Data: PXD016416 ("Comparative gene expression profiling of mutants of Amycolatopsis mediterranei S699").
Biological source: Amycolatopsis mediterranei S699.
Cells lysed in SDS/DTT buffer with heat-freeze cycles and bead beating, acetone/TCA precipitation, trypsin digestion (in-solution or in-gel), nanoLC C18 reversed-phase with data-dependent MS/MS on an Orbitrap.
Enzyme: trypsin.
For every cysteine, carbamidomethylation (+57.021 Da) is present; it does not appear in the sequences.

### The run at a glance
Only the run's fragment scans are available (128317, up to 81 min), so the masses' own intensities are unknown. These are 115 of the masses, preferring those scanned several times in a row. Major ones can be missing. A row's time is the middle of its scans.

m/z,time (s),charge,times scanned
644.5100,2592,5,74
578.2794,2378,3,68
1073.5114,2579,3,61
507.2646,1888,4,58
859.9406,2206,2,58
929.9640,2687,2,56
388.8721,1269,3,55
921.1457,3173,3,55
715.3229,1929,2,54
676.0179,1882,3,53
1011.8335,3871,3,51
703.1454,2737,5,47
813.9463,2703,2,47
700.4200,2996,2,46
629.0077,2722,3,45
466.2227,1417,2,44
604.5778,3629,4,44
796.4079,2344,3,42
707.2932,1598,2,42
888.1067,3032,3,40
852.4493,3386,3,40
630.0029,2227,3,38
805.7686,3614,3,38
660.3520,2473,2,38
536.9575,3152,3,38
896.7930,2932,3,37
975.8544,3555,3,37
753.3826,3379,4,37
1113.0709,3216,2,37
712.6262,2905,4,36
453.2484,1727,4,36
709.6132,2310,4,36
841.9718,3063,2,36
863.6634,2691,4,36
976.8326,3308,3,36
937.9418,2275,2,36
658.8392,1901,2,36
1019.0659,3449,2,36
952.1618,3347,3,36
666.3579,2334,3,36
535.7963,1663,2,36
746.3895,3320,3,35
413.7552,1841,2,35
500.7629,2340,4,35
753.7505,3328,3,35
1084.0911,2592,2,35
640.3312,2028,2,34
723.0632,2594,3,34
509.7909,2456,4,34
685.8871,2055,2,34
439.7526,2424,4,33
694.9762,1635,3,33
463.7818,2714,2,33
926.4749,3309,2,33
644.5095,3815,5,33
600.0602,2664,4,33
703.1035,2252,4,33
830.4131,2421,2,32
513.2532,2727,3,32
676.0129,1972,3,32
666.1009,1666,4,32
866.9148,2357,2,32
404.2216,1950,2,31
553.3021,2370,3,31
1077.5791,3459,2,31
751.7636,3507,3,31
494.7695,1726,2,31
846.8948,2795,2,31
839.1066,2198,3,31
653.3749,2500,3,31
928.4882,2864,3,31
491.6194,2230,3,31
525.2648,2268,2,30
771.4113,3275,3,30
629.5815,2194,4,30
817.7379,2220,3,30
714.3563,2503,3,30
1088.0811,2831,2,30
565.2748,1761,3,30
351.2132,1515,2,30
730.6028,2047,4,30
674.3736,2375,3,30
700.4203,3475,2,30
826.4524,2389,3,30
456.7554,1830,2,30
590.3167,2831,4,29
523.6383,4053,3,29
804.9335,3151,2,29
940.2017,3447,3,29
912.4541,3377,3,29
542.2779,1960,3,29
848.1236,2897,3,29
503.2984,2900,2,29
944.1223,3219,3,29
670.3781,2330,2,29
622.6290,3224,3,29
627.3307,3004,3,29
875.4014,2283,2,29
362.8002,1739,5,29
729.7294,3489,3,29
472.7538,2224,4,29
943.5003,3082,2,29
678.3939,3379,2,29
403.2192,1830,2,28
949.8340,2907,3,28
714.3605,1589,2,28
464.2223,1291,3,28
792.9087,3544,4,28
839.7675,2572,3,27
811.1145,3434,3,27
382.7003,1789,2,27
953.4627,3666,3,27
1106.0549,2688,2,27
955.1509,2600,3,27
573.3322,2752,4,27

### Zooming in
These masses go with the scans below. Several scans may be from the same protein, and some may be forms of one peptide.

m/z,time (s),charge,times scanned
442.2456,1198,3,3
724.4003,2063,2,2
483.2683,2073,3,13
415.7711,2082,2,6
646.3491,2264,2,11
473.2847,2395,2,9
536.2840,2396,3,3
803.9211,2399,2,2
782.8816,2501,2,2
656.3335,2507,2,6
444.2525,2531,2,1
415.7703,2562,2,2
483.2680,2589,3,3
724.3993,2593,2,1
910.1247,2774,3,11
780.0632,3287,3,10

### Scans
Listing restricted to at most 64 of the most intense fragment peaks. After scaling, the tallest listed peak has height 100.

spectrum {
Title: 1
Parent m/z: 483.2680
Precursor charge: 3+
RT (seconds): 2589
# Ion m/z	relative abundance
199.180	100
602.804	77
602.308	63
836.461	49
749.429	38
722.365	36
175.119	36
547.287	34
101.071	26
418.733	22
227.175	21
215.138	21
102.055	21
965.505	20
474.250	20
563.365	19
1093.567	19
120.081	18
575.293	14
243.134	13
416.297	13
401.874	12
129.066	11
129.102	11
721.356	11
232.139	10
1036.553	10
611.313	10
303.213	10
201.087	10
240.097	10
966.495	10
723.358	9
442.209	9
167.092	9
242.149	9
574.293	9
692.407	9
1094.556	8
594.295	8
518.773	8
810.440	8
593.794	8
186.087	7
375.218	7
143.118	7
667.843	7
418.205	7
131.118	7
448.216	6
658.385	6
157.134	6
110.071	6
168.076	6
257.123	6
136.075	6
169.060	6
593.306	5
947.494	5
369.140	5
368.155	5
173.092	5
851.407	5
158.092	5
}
Candidate peptides:
* IIQGAESGEFLKR, 0.99
From: Alpha-ketoglutarate decarboxylase (kgd, A0A9R0P5B5)
Fragment assignments: y1 = 175.119, y2 = 303.213, y3 = 416.297, y4 = 563.365, y5 = 692.407, y6 = 749.429, y6++ = 375.218, y7 = 836.461, y7++ = 418.733, y8 = 965.505, y9++ = 518.773, y10 = 1093.567, y10++ = 547.287, y11++ = 611.313, b2 = 227.175, y1-NH3 = 158.092, y8-H2O = 947.494, y8-H2O++ = 474.250, y11-H2O++ = 602.308, y11-NH3++ = 602.804, a2 = 199.180, internal GA = 129.066, internal AE-CO = 173.092, internal QG = 186.087, internal AE = 201.087, internal IQ = 242.149, internal QGA = 257.123, immonium Q = 101.071, immonium E = 102.055, immonium F = 120.081

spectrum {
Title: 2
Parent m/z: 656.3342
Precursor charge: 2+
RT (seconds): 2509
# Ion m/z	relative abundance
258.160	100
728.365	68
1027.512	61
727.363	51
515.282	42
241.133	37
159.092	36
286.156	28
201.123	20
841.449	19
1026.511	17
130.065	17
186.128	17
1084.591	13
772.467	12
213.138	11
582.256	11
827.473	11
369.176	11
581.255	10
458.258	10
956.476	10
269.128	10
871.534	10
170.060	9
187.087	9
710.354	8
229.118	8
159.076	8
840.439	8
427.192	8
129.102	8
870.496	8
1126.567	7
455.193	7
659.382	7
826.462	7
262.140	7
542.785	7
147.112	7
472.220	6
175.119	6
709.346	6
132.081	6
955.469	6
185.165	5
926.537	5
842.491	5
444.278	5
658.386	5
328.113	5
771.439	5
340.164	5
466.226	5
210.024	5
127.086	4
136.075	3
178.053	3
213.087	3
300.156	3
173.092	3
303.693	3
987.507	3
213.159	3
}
Candidate peptides:
* WVADIPDGPVDK, 0.99
From: Alpha-ketoglutarate decarboxylase (kgd, A0A9R0P5B5)
Fragment assignments: y1 = 147.112, y2 = 262.140, y4 = 458.258, y5 = 515.282, y7 = 727.363, y8 = 840.439, y9 = 955.469, y10 = 1026.511, b2 = 286.156, b4 = 472.220, y1-H2O = 129.102, y7-H2O = 709.346, a2 = 258.160, internal ADI = 300.156, internal DGPV = 369.176, internal PDGPV = 466.226, internal PDGPVD = 581.255, immonium W = 159.092

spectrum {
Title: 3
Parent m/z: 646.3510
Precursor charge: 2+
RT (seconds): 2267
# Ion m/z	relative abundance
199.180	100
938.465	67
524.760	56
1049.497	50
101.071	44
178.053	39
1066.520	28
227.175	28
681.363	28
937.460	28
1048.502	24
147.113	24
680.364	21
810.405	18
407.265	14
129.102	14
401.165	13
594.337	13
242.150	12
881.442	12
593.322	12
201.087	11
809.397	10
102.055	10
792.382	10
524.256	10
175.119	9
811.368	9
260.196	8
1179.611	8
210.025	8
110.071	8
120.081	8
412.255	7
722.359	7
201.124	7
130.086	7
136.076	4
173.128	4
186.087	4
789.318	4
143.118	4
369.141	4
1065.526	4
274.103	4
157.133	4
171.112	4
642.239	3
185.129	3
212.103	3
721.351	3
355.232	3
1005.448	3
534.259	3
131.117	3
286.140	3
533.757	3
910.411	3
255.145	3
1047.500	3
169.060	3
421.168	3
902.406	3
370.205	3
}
Relative to scan 1, this peptide measures about 156.09 Da lighter. Recurring here: scan 1's b2. Moved by the same mass: that scan's y2 to 147.113 (y1 here), y3 to 260.196 (y2 here), y4 to 407.265 (y3 here), y7 to 680.364 (y6 here), y8 to 809.397 (y7 here).
Candidate peptides:
* IIQGAESGEFLK, 0.99
From: Alpha-ketoglutarate decarboxylase (kgd, A0A9R0P5B5)
Fragment assignments: y1 = 147.113, y2 = 260.196, y3 = 407.265, y6 = 680.364, y7 = 809.397, y9 = 937.460, y10 = 1065.526, b2 = 227.175, b3 = 355.232, b4 = 412.255, y1-H2O = 129.102, y1-NH3 = 130.086, y7-NH3 = 792.382, y10-H2O = 1047.500, y10-NH3 = 1048.502, y10-H2O++ = 524.256, a2 = 199.180, internal QG = 186.087, internal AE = 201.087, internal IQ = 242.150, internal ESG = 274.103, immonium Q = 101.071, immonium E = 102.055, immonium F = 120.081

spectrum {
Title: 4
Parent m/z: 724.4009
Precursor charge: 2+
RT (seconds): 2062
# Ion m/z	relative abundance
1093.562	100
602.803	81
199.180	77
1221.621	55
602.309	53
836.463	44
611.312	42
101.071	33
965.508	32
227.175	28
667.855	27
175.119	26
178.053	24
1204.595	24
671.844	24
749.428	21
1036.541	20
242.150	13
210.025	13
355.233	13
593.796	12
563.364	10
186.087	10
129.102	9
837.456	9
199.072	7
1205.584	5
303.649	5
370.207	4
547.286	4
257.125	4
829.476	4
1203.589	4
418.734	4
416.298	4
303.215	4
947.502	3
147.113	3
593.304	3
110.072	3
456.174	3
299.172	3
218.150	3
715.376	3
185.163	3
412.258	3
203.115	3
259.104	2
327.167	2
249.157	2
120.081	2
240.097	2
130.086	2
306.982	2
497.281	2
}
The same neutral mass as scan 1, in a different charge state, but 9 min earlier. The peaks in common include that scan's y4, y6, y7, y7++, y8, y10, y10++ and y11++.
Candidate peptides:
* IIQGAESGEFLKR, 0.99
From: Alpha-ketoglutarate decarboxylase (kgd, A0A9R0P5B5)
Fragment assignments: y1 = 175.119, y2 = 303.215, y3 = 416.298, y4 = 563.364, y6 = 749.428, y7 = 836.463, y7++ = 418.734, y8 = 965.508, y9 = 1036.541, y10 = 1093.562, y10++ = 547.286, y11 = 1221.621, y11++ = 611.312, y12++ = 667.855, b2 = 227.175, b3 = 355.233, b4 = 412.258, y8-H2O = 947.502, y11-NH3 = 1204.595, y11-H2O++ = 602.309, y11-NH3++ = 602.803, a2 = 199.180, internal QG = 186.087, internal IQ = 242.150, internal QGA = 257.125, internal IQG = 299.172, internal IQGA = 370.207, immonium Q = 101.071, immonium F = 120.081

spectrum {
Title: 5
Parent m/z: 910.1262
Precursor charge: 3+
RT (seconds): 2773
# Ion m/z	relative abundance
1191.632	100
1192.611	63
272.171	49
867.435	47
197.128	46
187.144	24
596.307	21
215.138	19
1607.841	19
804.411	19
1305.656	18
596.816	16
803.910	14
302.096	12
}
Candidate peptides:
* LTADDFSGTTISLTNPGGIGTNHSVPR, 0.60
From: Alpha-ketoglutarate decarboxylase (kgd, A0A9R0P5B5), if the peptide is right
Fragment assignments: y2 = 272.171, y8 = 867.435, y12 = 1191.632, y12++ = 596.307, y13 = 1305.656, y16++ = 803.910, b2 = 215.138, b2-H2O = 197.128, a2 = 187.144, internal ADD = 302.096, y16++ iso1 = 804.411

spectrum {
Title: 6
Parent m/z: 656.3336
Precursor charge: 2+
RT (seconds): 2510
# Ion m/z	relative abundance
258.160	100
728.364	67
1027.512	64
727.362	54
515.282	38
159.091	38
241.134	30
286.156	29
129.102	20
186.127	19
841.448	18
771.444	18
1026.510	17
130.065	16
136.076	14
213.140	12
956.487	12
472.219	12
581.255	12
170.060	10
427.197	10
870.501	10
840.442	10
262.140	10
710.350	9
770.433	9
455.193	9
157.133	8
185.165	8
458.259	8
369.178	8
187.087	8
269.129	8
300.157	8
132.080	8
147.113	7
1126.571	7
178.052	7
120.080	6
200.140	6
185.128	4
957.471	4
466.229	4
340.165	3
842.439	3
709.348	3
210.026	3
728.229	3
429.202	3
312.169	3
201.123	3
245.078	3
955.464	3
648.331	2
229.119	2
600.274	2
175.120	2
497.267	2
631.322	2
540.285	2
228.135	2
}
The same precursor as scan 2 and at about the same time. The peaks in common include scan 2's y1, y2, y4, y5, y7, y8, y9 and y10.
Candidate peptides:
* WVADIPDGPVDK, 0.99
From: Alpha-ketoglutarate decarboxylase (kgd, A0A9R0P5B5)
Fragment assignments: y1 = 147.113, y2 = 262.140, y4 = 458.259, y5 = 515.282, y7 = 727.362, y8 = 840.442, y9 = 955.464, y10 = 1026.510, b2 = 286.156, b4 = 472.219, y1-H2O = 129.102, y5-H2O = 497.267, y7-H2O = 709.348, a2 = 258.160, internal DI-CO = 201.123, internal DI = 229.119, internal ADI = 300.157, internal DGPV = 369.178, internal PDGPV = 466.229, internal PDGPVD = 581.255, immonium W = 159.091

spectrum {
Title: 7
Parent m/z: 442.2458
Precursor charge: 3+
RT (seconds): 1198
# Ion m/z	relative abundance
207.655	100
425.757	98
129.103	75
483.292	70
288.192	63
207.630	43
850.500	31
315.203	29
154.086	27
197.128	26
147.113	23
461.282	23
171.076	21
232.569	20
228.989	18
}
Candidate peptides:
* QSSTAPAAKPAPAK, 0.90
From: Alpha-ketoglutarate decarboxylase (kgd, A0A9R0P5B5)
Fragment assignments: y1 = 147.113, y3 = 315.203, y5 = 483.292, y9 = 850.500, y9++ = 425.757, y10++ = 461.282, y1-H2O = 129.103

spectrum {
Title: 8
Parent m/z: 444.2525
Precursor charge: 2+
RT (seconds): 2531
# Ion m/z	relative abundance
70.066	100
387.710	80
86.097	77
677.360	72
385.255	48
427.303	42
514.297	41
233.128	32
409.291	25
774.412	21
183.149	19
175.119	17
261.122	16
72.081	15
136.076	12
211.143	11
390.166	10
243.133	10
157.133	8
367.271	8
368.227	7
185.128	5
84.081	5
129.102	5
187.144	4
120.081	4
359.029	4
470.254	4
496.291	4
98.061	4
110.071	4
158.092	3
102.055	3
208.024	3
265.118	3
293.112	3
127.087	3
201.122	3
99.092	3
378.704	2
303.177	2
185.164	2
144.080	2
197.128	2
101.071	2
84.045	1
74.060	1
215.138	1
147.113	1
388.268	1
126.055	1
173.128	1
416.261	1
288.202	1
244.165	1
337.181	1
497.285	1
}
Candidate peptides:
* LPYEPIR, 0.99
From: Alpha-ketoglutarate decarboxylase (kgd, A0A9R0P5B5)
Fragment assignments: y1 = 175.119, y2 = 288.202, y3 = 385.255, y4 = 514.297, y5 = 677.360, y6 = 774.412, y6++ = 387.710, b2 = 211.143, y1-NH3 = 158.092, y3-NH3 = 368.227, y4-H2O = 496.291, y6-H2O++ = 378.704, a2 = 183.149, internal PY-CO = 233.128, internal PY = 261.122, internal YE-CO = 265.118, internal YE = 293.112, internal PYE = 390.166, immonium P = 70.066, immonium E-H2O = 84.045, immonium L/I = 86.097, immonium E = 102.055, immonium Y = 136.076

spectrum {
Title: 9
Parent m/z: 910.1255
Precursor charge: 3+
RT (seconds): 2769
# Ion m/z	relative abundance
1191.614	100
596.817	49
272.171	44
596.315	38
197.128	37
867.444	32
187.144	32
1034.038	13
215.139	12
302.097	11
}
Candidate peptides:
* LTADDFSGTTISLTNPGGIGTNHSVPR, 0.60
From: Alpha-ketoglutarate decarboxylase (kgd, A0A9R0P5B5), if the peptide is right
Fragment assignments: y2 = 272.171, y8 = 867.444, y12 = 1191.614, y12++ = 596.315, b2 = 215.139, b2-H2O = 197.128, a2 = 187.144, internal ADD = 302.097, y12++ iso1 = 596.817

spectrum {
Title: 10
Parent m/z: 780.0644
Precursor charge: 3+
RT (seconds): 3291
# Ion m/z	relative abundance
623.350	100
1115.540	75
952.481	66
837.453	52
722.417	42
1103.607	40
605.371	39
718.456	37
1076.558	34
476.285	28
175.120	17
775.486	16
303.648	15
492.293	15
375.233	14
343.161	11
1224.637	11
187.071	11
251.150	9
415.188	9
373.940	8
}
Candidate peptides:
* IHQLLLGEDGFYDDVFTSLR, 0.99
From: Alpha-ketoglutarate decarboxylase (kgd, A0A9R0P5B5)
Fragment assignments: y1 = 175.120, y3 = 375.233, y4 = 476.285, y5 = 623.350, y6 = 722.417, y7 = 837.453, y8 = 952.481, y9 = 1115.540, b2 = 251.150, b4 = 492.293, b5 = 605.371, b6 = 718.456, b7 = 775.486, b10 = 1076.558, internal GE = 187.071

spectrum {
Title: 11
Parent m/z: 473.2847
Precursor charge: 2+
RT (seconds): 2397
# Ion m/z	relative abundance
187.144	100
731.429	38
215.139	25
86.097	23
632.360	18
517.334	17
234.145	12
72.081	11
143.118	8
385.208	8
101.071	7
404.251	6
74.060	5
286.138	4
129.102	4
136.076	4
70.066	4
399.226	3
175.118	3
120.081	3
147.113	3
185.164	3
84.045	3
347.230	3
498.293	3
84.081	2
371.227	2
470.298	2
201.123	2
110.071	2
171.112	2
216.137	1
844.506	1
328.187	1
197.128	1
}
Candidate peptides:
* TLVDLGISK, 0.99
From: Alpha-ketoglutarate decarboxylase (kgd, A0A9R0P5B5)
Fragment assignments: y1 = 147.113, y2 = 234.145, y3 = 347.230, y4 = 404.251, y5 = 517.334, y6 = 632.360, y7 = 731.429, y8 = 844.506, b2 = 215.139, y1-H2O = 129.102, y2-H2O = 216.137, b2-H2O = 197.128, a1 = 74.060, a2 = 187.144, internal LG-CO = 143.118, internal LG = 171.112, internal IS = 201.123, internal DLG = 286.138, internal LVD = 328.187, internal LGIS = 371.227, internal VDLG = 385.208, internal DLGI = 399.226, immonium V = 72.081, immonium K-NH3 = 84.081, immonium L/I = 86.097

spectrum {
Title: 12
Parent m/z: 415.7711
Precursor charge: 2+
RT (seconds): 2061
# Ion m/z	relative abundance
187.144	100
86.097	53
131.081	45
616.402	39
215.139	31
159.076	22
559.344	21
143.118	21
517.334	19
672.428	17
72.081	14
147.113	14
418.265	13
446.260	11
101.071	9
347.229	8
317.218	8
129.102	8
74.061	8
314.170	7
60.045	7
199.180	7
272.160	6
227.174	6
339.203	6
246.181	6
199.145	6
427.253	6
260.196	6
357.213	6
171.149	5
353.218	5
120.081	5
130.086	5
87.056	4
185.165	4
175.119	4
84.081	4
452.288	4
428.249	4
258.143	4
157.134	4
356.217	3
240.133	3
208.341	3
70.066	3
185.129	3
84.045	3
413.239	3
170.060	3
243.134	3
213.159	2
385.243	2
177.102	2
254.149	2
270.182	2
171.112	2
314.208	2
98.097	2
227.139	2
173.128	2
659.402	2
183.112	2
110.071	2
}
Candidate peptides:
* TLVVASIK, 0.99
From: Alpha-ketoglutarate decarboxylase (kgd, A0A9R0P5B5)
Fragment assignments: y1 = 147.113, y2 = 260.196, y3 = 347.229, y4 = 418.265, y5 = 517.334, y6 = 616.402, b2 = 215.139, b3 = 314.208, y1-H2O = 129.102, y1-NH3 = 130.086, a1 = 74.061, a2 = 187.144, internal VA-CO = 143.118, internal VA = 171.112, internal VV-CO = 171.149, internal LV-CO = 185.165, internal VV = 199.145, internal LV = 213.159, internal VAS-H2O = 240.133, internal VAS = 258.143, internal VVA = 270.182, internal VVAS = 357.213, immonium S = 60.045, immonium V = 72.081, immonium K-NH3 = 84.081, immonium L/I = 86.097
Probable co-eluting peptide: SALLEAVK [z=2] - b2 = 159.076, y2 = 246.181, b3 = 272.160, y3 = 317.218, b4 = 385.243, y4 = 446.260, y5 = 559.344, y6 = 672.428

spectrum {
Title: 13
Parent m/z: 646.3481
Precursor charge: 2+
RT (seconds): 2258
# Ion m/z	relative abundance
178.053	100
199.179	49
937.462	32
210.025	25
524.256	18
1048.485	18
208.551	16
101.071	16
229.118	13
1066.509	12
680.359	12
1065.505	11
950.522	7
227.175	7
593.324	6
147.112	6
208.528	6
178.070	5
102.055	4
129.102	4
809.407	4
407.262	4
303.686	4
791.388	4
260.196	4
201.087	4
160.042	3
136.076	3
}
Same precursor as scan 3 and at about the same time. The peaks in common include that scan's b2, y1, y2, y3, y6, y7, y9 and y10.
Candidate peptides:
* IIQGAESGEFLK, 0.99
From: Alpha-ketoglutarate decarboxylase (kgd, A0A9R0P5B5)
Fragment assignments: y1 = 147.112, y2 = 260.196, y3 = 407.262, y5 = 593.324, y6 = 680.359, y7 = 809.407, y9 = 937.462, y10 = 1065.505, b2 = 227.175, y1-H2O = 129.102, y7-H2O = 791.388, y10-NH3 = 1048.485, y10-H2O++ = 524.256, a2 = 199.179, internal AE = 201.087, immonium Q = 101.071, immonium E = 102.055, y10 iso1 = 1066.509

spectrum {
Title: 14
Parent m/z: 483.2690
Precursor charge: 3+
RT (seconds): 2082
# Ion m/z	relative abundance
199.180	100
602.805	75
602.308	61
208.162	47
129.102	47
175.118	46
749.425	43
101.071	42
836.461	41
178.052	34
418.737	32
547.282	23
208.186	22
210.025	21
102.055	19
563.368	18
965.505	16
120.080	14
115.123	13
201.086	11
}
The same neutral mass as scan 4, in a different charge state and at about the same time. Recurring here: that scan's y1, y4, y6, y7, y7++, y8 and y10++.
Candidate peptides:
* IIQGAESGEFLKR, 0.99
From: Alpha-ketoglutarate decarboxylase (kgd, A0A9R0P5B5)
Fragment assignments: y1 = 175.118, y4 = 563.368, y6 = 749.425, y7 = 836.461, y7++ = 418.737, y8 = 965.505, y10++ = 547.282, y11-H2O++ = 602.308, y11-NH3++ = 602.805, a2 = 199.180, internal AE = 201.086, immonium Q = 101.071, immonium E = 102.055, immonium F = 120.080

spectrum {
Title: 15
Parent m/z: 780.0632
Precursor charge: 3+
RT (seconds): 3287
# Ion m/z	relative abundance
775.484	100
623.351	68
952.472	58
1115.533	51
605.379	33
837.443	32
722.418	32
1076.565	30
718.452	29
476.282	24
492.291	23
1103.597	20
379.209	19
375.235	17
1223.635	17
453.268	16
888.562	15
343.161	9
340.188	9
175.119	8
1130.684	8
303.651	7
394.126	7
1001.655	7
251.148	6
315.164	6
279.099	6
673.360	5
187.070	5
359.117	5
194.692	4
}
The same precursor as scan 10 and at about the same time. Recurring here: scan 10's y1, y3, y4, y5, y6, y7, y8 and y9.
Candidate peptides:
* IHQLLLGEDGFYDDVFTSLR, 0.99
From: Alpha-ketoglutarate decarboxylase (kgd, A0A9R0P5B5)
Fragment assignments: y1 = 175.119, y3 = 375.235, y4 = 476.282, y5 = 623.351, y6 = 722.418, y7 = 837.443, y8 = 952.472, y9 = 1115.533, b2 = 251.148, b3 = 379.209, b4 = 492.291, b5 = 605.379, b6 = 718.452, b7 = 775.484, b10 = 1076.565, b11 = 1223.635, internal GE = 187.070, internal YD = 279.099, internal GEDG = 359.117, internal YDD = 394.126

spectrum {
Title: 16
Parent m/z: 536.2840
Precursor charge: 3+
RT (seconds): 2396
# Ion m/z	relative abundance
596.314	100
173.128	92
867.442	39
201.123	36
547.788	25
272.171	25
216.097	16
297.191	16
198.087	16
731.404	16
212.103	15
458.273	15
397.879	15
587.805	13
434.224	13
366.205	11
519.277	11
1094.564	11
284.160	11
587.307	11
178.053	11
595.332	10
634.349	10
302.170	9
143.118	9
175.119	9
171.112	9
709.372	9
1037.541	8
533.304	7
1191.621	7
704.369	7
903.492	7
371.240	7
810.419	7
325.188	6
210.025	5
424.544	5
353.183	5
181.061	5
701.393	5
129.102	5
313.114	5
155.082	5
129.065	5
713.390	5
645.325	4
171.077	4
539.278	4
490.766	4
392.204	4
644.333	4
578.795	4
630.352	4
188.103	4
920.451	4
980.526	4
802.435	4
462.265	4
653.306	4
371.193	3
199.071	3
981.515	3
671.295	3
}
Candidate peptides:
* SLTNPGGIGTNHSVPR, 0.99
From: Alpha-ketoglutarate decarboxylase (kgd, A0A9R0P5B5)
Fragment assignments: y1 = 175.119, y2 = 272.171, y3 = 371.240, y4 = 458.273, y5 = 595.332, y6 = 709.372, y7 = 810.419, y8 = 867.442, y8++ = 434.224, y9 = 980.526, y9++ = 490.766, y10 = 1037.541, y10++ = 519.277, y11 = 1094.564, y11++ = 547.788, y12 = 1191.621, y12++ = 596.314, b2 = 201.123, b3 = 302.170, y11-NH3++ = 539.278, y12-H2O++ = 587.307, y12-NH3++ = 587.805, y13-H2O++ = 644.333, b3-H2O = 284.160, a2 = 173.128, internal GI-CO = 143.118, internal PG = 155.082, internal GI = 171.112, internal TN-CO = 188.103, internal TN-H2O = 198.087, internal NP = 212.103, internal TN = 216.097, internal PGGI = 325.188

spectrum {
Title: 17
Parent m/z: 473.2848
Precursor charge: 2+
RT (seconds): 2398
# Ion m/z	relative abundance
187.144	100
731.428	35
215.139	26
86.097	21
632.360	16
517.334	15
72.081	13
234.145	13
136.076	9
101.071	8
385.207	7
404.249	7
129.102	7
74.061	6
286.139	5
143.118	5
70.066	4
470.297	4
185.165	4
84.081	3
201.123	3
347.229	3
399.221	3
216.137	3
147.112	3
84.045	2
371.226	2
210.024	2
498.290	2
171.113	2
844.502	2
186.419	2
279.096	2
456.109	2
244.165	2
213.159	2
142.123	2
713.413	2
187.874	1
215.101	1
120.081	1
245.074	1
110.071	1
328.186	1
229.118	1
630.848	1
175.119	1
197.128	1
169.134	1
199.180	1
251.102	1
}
The same precursor as scan 11 and at about the same time. Recurring here: that scan's b2, y1, y2, y3, y4, y5, y6 and y7.
Candidate peptides:
* TLVDLGISK, 0.99
From: Alpha-ketoglutarate decarboxylase (kgd, A0A9R0P5B5)
Fragment assignments: y1 = 147.112, y2 = 234.145, y3 = 347.229, y4 = 404.249, y5 = 517.334, y6 = 632.360, y7 = 731.428, b2 = 215.139, y1-H2O = 129.102, y7-H2O = 713.413, b2-H2O = 197.128, a1 = 74.061, a2 = 187.144, internal LG-CO = 143.118, internal LG = 171.113, internal LV-CO = 185.165, internal IS = 201.123, internal LV = 213.159, internal VD = 215.101, internal DL = 229.118, internal DLG = 286.139, internal LVD = 328.186, internal LGIS = 371.226, internal VDLG = 385.207, internal DLGI = 399.221, immonium V = 72.081, immonium K-NH3 = 84.081, immonium L/I = 86.097

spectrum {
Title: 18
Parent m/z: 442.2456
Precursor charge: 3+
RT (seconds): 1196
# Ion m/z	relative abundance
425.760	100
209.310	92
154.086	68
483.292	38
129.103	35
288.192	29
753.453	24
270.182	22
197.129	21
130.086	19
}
Candidate peptides:
* QSSTAPAAKPAPAK, 0.60
From: Alpha-ketoglutarate decarboxylase (kgd, A0A9R0P5B5), if the peptide is right
Fragment assignments: y5 = 483.292, y8 = 753.453, y9++ = 425.760, y1-H2O = 129.103, y1-NH3 = 130.086

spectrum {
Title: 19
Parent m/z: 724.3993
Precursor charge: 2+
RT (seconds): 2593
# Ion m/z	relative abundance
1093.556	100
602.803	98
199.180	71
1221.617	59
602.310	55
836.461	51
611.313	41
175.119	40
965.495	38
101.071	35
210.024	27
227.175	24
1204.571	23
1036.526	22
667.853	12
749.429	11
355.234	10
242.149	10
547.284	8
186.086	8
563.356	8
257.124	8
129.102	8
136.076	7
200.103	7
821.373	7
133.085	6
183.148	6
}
Same neutral mass as scan 14, in a different charge state, but 9 min later. Recurring here: that scan's y1, y4, y6, y7, y8 and y10++.
Candidate peptides:
* IIQGAESGEFLKR, 0.99
From: Alpha-ketoglutarate decarboxylase (kgd, A0A9R0P5B5)
Fragment assignments: y1 = 175.119, y4 = 563.356, y6 = 749.429, y7 = 836.461, y8 = 965.495, y9 = 1036.526, y10 = 1093.556, y10++ = 547.284, y11 = 1221.617, y11++ = 611.313, y12++ = 667.853, b2 = 227.175, b3 = 355.234, y11-H2O++ = 602.310, y11-NH3++ = 602.803, a2 = 199.180, internal QG = 186.086, internal IQ = 242.149, internal QGA = 257.124, immonium Q = 101.071

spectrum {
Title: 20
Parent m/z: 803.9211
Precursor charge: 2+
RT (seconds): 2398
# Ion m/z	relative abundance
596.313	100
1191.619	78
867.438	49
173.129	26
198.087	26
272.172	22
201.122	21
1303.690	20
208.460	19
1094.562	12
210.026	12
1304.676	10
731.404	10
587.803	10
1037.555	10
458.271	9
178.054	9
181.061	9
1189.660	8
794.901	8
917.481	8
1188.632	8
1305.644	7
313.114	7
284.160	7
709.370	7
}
Same neutral mass as scan 16, at another charge and at about the same time. Shared peaks include that scan's y2, y4, y6, y8, y10, y11, y12 and y12++.
Candidate peptides:
* SLTNPGGIGTNHSVPR, 0.99
From: Alpha-ketoglutarate decarboxylase (kgd, A0A9R0P5B5)
Fragment assignments: y2 = 272.172, y4 = 458.271, y6 = 709.370, y8 = 867.438, y10 = 1037.555, y11 = 1094.562, y12 = 1191.619, y12++ = 596.313, y13 = 1305.644, b2 = 201.122, y12-NH3++ = 587.803, b3-H2O = 284.160, a2 = 173.129, precursor-H2O++ = 794.901

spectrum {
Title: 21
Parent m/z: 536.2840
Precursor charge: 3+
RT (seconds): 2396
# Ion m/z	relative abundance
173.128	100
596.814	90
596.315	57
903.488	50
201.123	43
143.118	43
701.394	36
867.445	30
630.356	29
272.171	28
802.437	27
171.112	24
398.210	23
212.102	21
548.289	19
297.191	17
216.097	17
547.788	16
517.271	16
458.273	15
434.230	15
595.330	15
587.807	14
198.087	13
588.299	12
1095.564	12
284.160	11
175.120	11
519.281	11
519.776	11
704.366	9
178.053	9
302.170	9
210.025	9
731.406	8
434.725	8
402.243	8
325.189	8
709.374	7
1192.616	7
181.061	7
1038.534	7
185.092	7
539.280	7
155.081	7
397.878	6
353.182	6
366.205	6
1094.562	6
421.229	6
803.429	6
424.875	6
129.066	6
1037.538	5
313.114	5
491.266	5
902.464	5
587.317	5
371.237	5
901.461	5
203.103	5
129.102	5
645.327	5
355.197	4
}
The same precursor as scan 16 and at about the same time. The peaks in common include that scan's y6, y8, y8++, y10, y10++, y11, y11++ and y12++.
Candidate peptides:
* SLTNPGGIGTNHSVPR, 0.99
From: Alpha-ketoglutarate decarboxylase (kgd, A0A9R0P5B5)
Fragment assignments: y1 = 175.120, y2 = 272.171, y3 = 371.237, y4 = 458.273, y5 = 595.330, y6 = 709.374, y6++ = 355.197, y8 = 867.445, y8++ = 434.230, y10 = 1037.538, y10++ = 519.281, y11 = 1094.562, y11++ = 547.788, y12++ = 596.315, b2 = 201.123, b3 = 302.170, y11-NH3++ = 539.280, y12-H2O++ = 587.317, y12-NH3++ = 587.807, b3-H2O = 284.160, b4-H2O = 398.210, a2 = 173.128, internal GI-CO = 143.118, internal PG = 155.081, internal GI = 171.112, internal TN-H2O = 198.087, internal NP = 212.102, internal TN = 216.097, internal PGGI = 325.189, y11++ iso1 = 548.289, y10 iso1 = 1038.534

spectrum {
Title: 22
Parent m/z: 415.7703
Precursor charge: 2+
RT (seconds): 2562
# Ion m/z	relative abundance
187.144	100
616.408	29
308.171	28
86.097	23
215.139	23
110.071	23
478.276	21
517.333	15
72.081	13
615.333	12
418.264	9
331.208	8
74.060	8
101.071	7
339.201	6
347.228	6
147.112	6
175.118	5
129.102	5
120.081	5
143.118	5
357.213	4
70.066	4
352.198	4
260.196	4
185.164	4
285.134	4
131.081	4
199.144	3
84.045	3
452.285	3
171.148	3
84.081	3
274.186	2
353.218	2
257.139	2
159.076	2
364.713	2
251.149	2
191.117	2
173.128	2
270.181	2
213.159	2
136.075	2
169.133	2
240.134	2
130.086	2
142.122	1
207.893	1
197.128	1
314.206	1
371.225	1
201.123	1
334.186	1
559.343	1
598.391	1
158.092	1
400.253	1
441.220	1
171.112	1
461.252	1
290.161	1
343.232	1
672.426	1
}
Same precursor as scan 12, but 8 min later. Recurring here: that scan's b2, b3, y1, y2, y3, y4 and y5.
Candidate peptides:
* TLVVASIK, 0.99
From: Alpha-ketoglutarate decarboxylase (kgd, A0A9R0P5B5)
Fragment assignments: y1 = 147.112, y2 = 260.196, y3 = 347.228, y4 = 418.264, y5 = 517.333, b2 = 215.139, b3 = 314.206, y1-H2O = 129.102, y1-NH3 = 130.086, y4-H2O = 400.253, y4-NH3++ = 201.123, y6-H2O = 598.391, b2-H2O = 197.128, a1 = 74.060, a2 = 187.144, internal AS-CO = 131.081, internal VA-CO = 143.118, internal AS = 159.076, internal VA = 171.112, internal VV-CO = 171.148, internal LV-CO = 185.164, internal VV = 199.144, internal LV = 213.159, internal VVA = 270.181, internal VVAS = 357.213, internal VASI = 371.225, immonium V = 72.081, immonium K-NH3 = 84.081, immonium L/I = 86.097
Probable co-eluting peptide: TLHFGVR [z=2] - y1 = 175.118, y2 = 274.186, y3 = 331.208, b3 = 352.198, y4 = 478.276, y5 = 615.333

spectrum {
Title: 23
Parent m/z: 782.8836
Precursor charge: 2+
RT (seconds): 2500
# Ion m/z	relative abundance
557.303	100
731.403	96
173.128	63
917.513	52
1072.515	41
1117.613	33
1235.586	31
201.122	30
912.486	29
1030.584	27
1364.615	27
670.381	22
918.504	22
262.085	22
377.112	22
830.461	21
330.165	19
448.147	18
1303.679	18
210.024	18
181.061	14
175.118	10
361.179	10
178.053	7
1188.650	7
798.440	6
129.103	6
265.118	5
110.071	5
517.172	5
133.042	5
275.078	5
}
Candidate peptides:
* NM(+15.99)DASLSVPTATSVR, 0.99
From: Alpha-ketoglutarate decarboxylase (kgd, A0A9R0P5B5)
Fragment assignments: y1 = 175.118, y7 = 731.403, y8 = 830.461, y9 = 917.513, y10 = 1030.584, y11 = 1117.613, y12 = 1188.650, y13 = 1303.679, b2 = 262.085, b3 = 377.112, b4 = 448.147, b5-H2O = 517.172, internal SL-CO = 173.128, internal SL = 201.122

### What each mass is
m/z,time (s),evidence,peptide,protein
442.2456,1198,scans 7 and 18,QSSTAPAAKPAPAK,kgd
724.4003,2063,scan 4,IIQGAESGEFLKR,kgd
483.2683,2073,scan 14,IIQGAESGEFLKR,kgd
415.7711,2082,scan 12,TLVVASIK,kgd
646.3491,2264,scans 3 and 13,IIQGAESGEFLK,kgd
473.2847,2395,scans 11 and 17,TLVDLGISK,kgd
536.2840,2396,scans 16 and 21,SLTNPGGIGTNHSVPR,kgd
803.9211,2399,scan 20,SLTNPGGIGTNHSVPR,kgd
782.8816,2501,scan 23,NM(+15.99)DASLSVPTATSVR,kgd
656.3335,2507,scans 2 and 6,WVADIPDGPVDK,kgd
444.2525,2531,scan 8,LPYEPIR,kgd
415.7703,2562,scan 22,TLVVASIK,kgd
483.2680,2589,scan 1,IIQGAESGEFLKR,kgd
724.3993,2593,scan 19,IIQGAESGEFLKR,kgd
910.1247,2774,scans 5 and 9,LTADDFSGTTISLTNPGGIGTNHSVPR (uncertain),"kgd, if the peptide is right"
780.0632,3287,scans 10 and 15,IHQLLLGEDGFYDDVFTSLR,kgd

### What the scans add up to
- Scans 1, 2, 3, 4, 6, 7, 8, 10, 11, 12, 13, 14, 15, 16, 17, 19, 20, 21, 22 and 23: 10 peptides of Alpha-ketoglutarate decarboxylase (kgd, A0A9R0P5B5). These scans cover residues 87-100, 139-153, 234-241, 278-293, 320-328 and 340-391 of its 1235 residues. Scans 5, 9 and 18 may belong here too.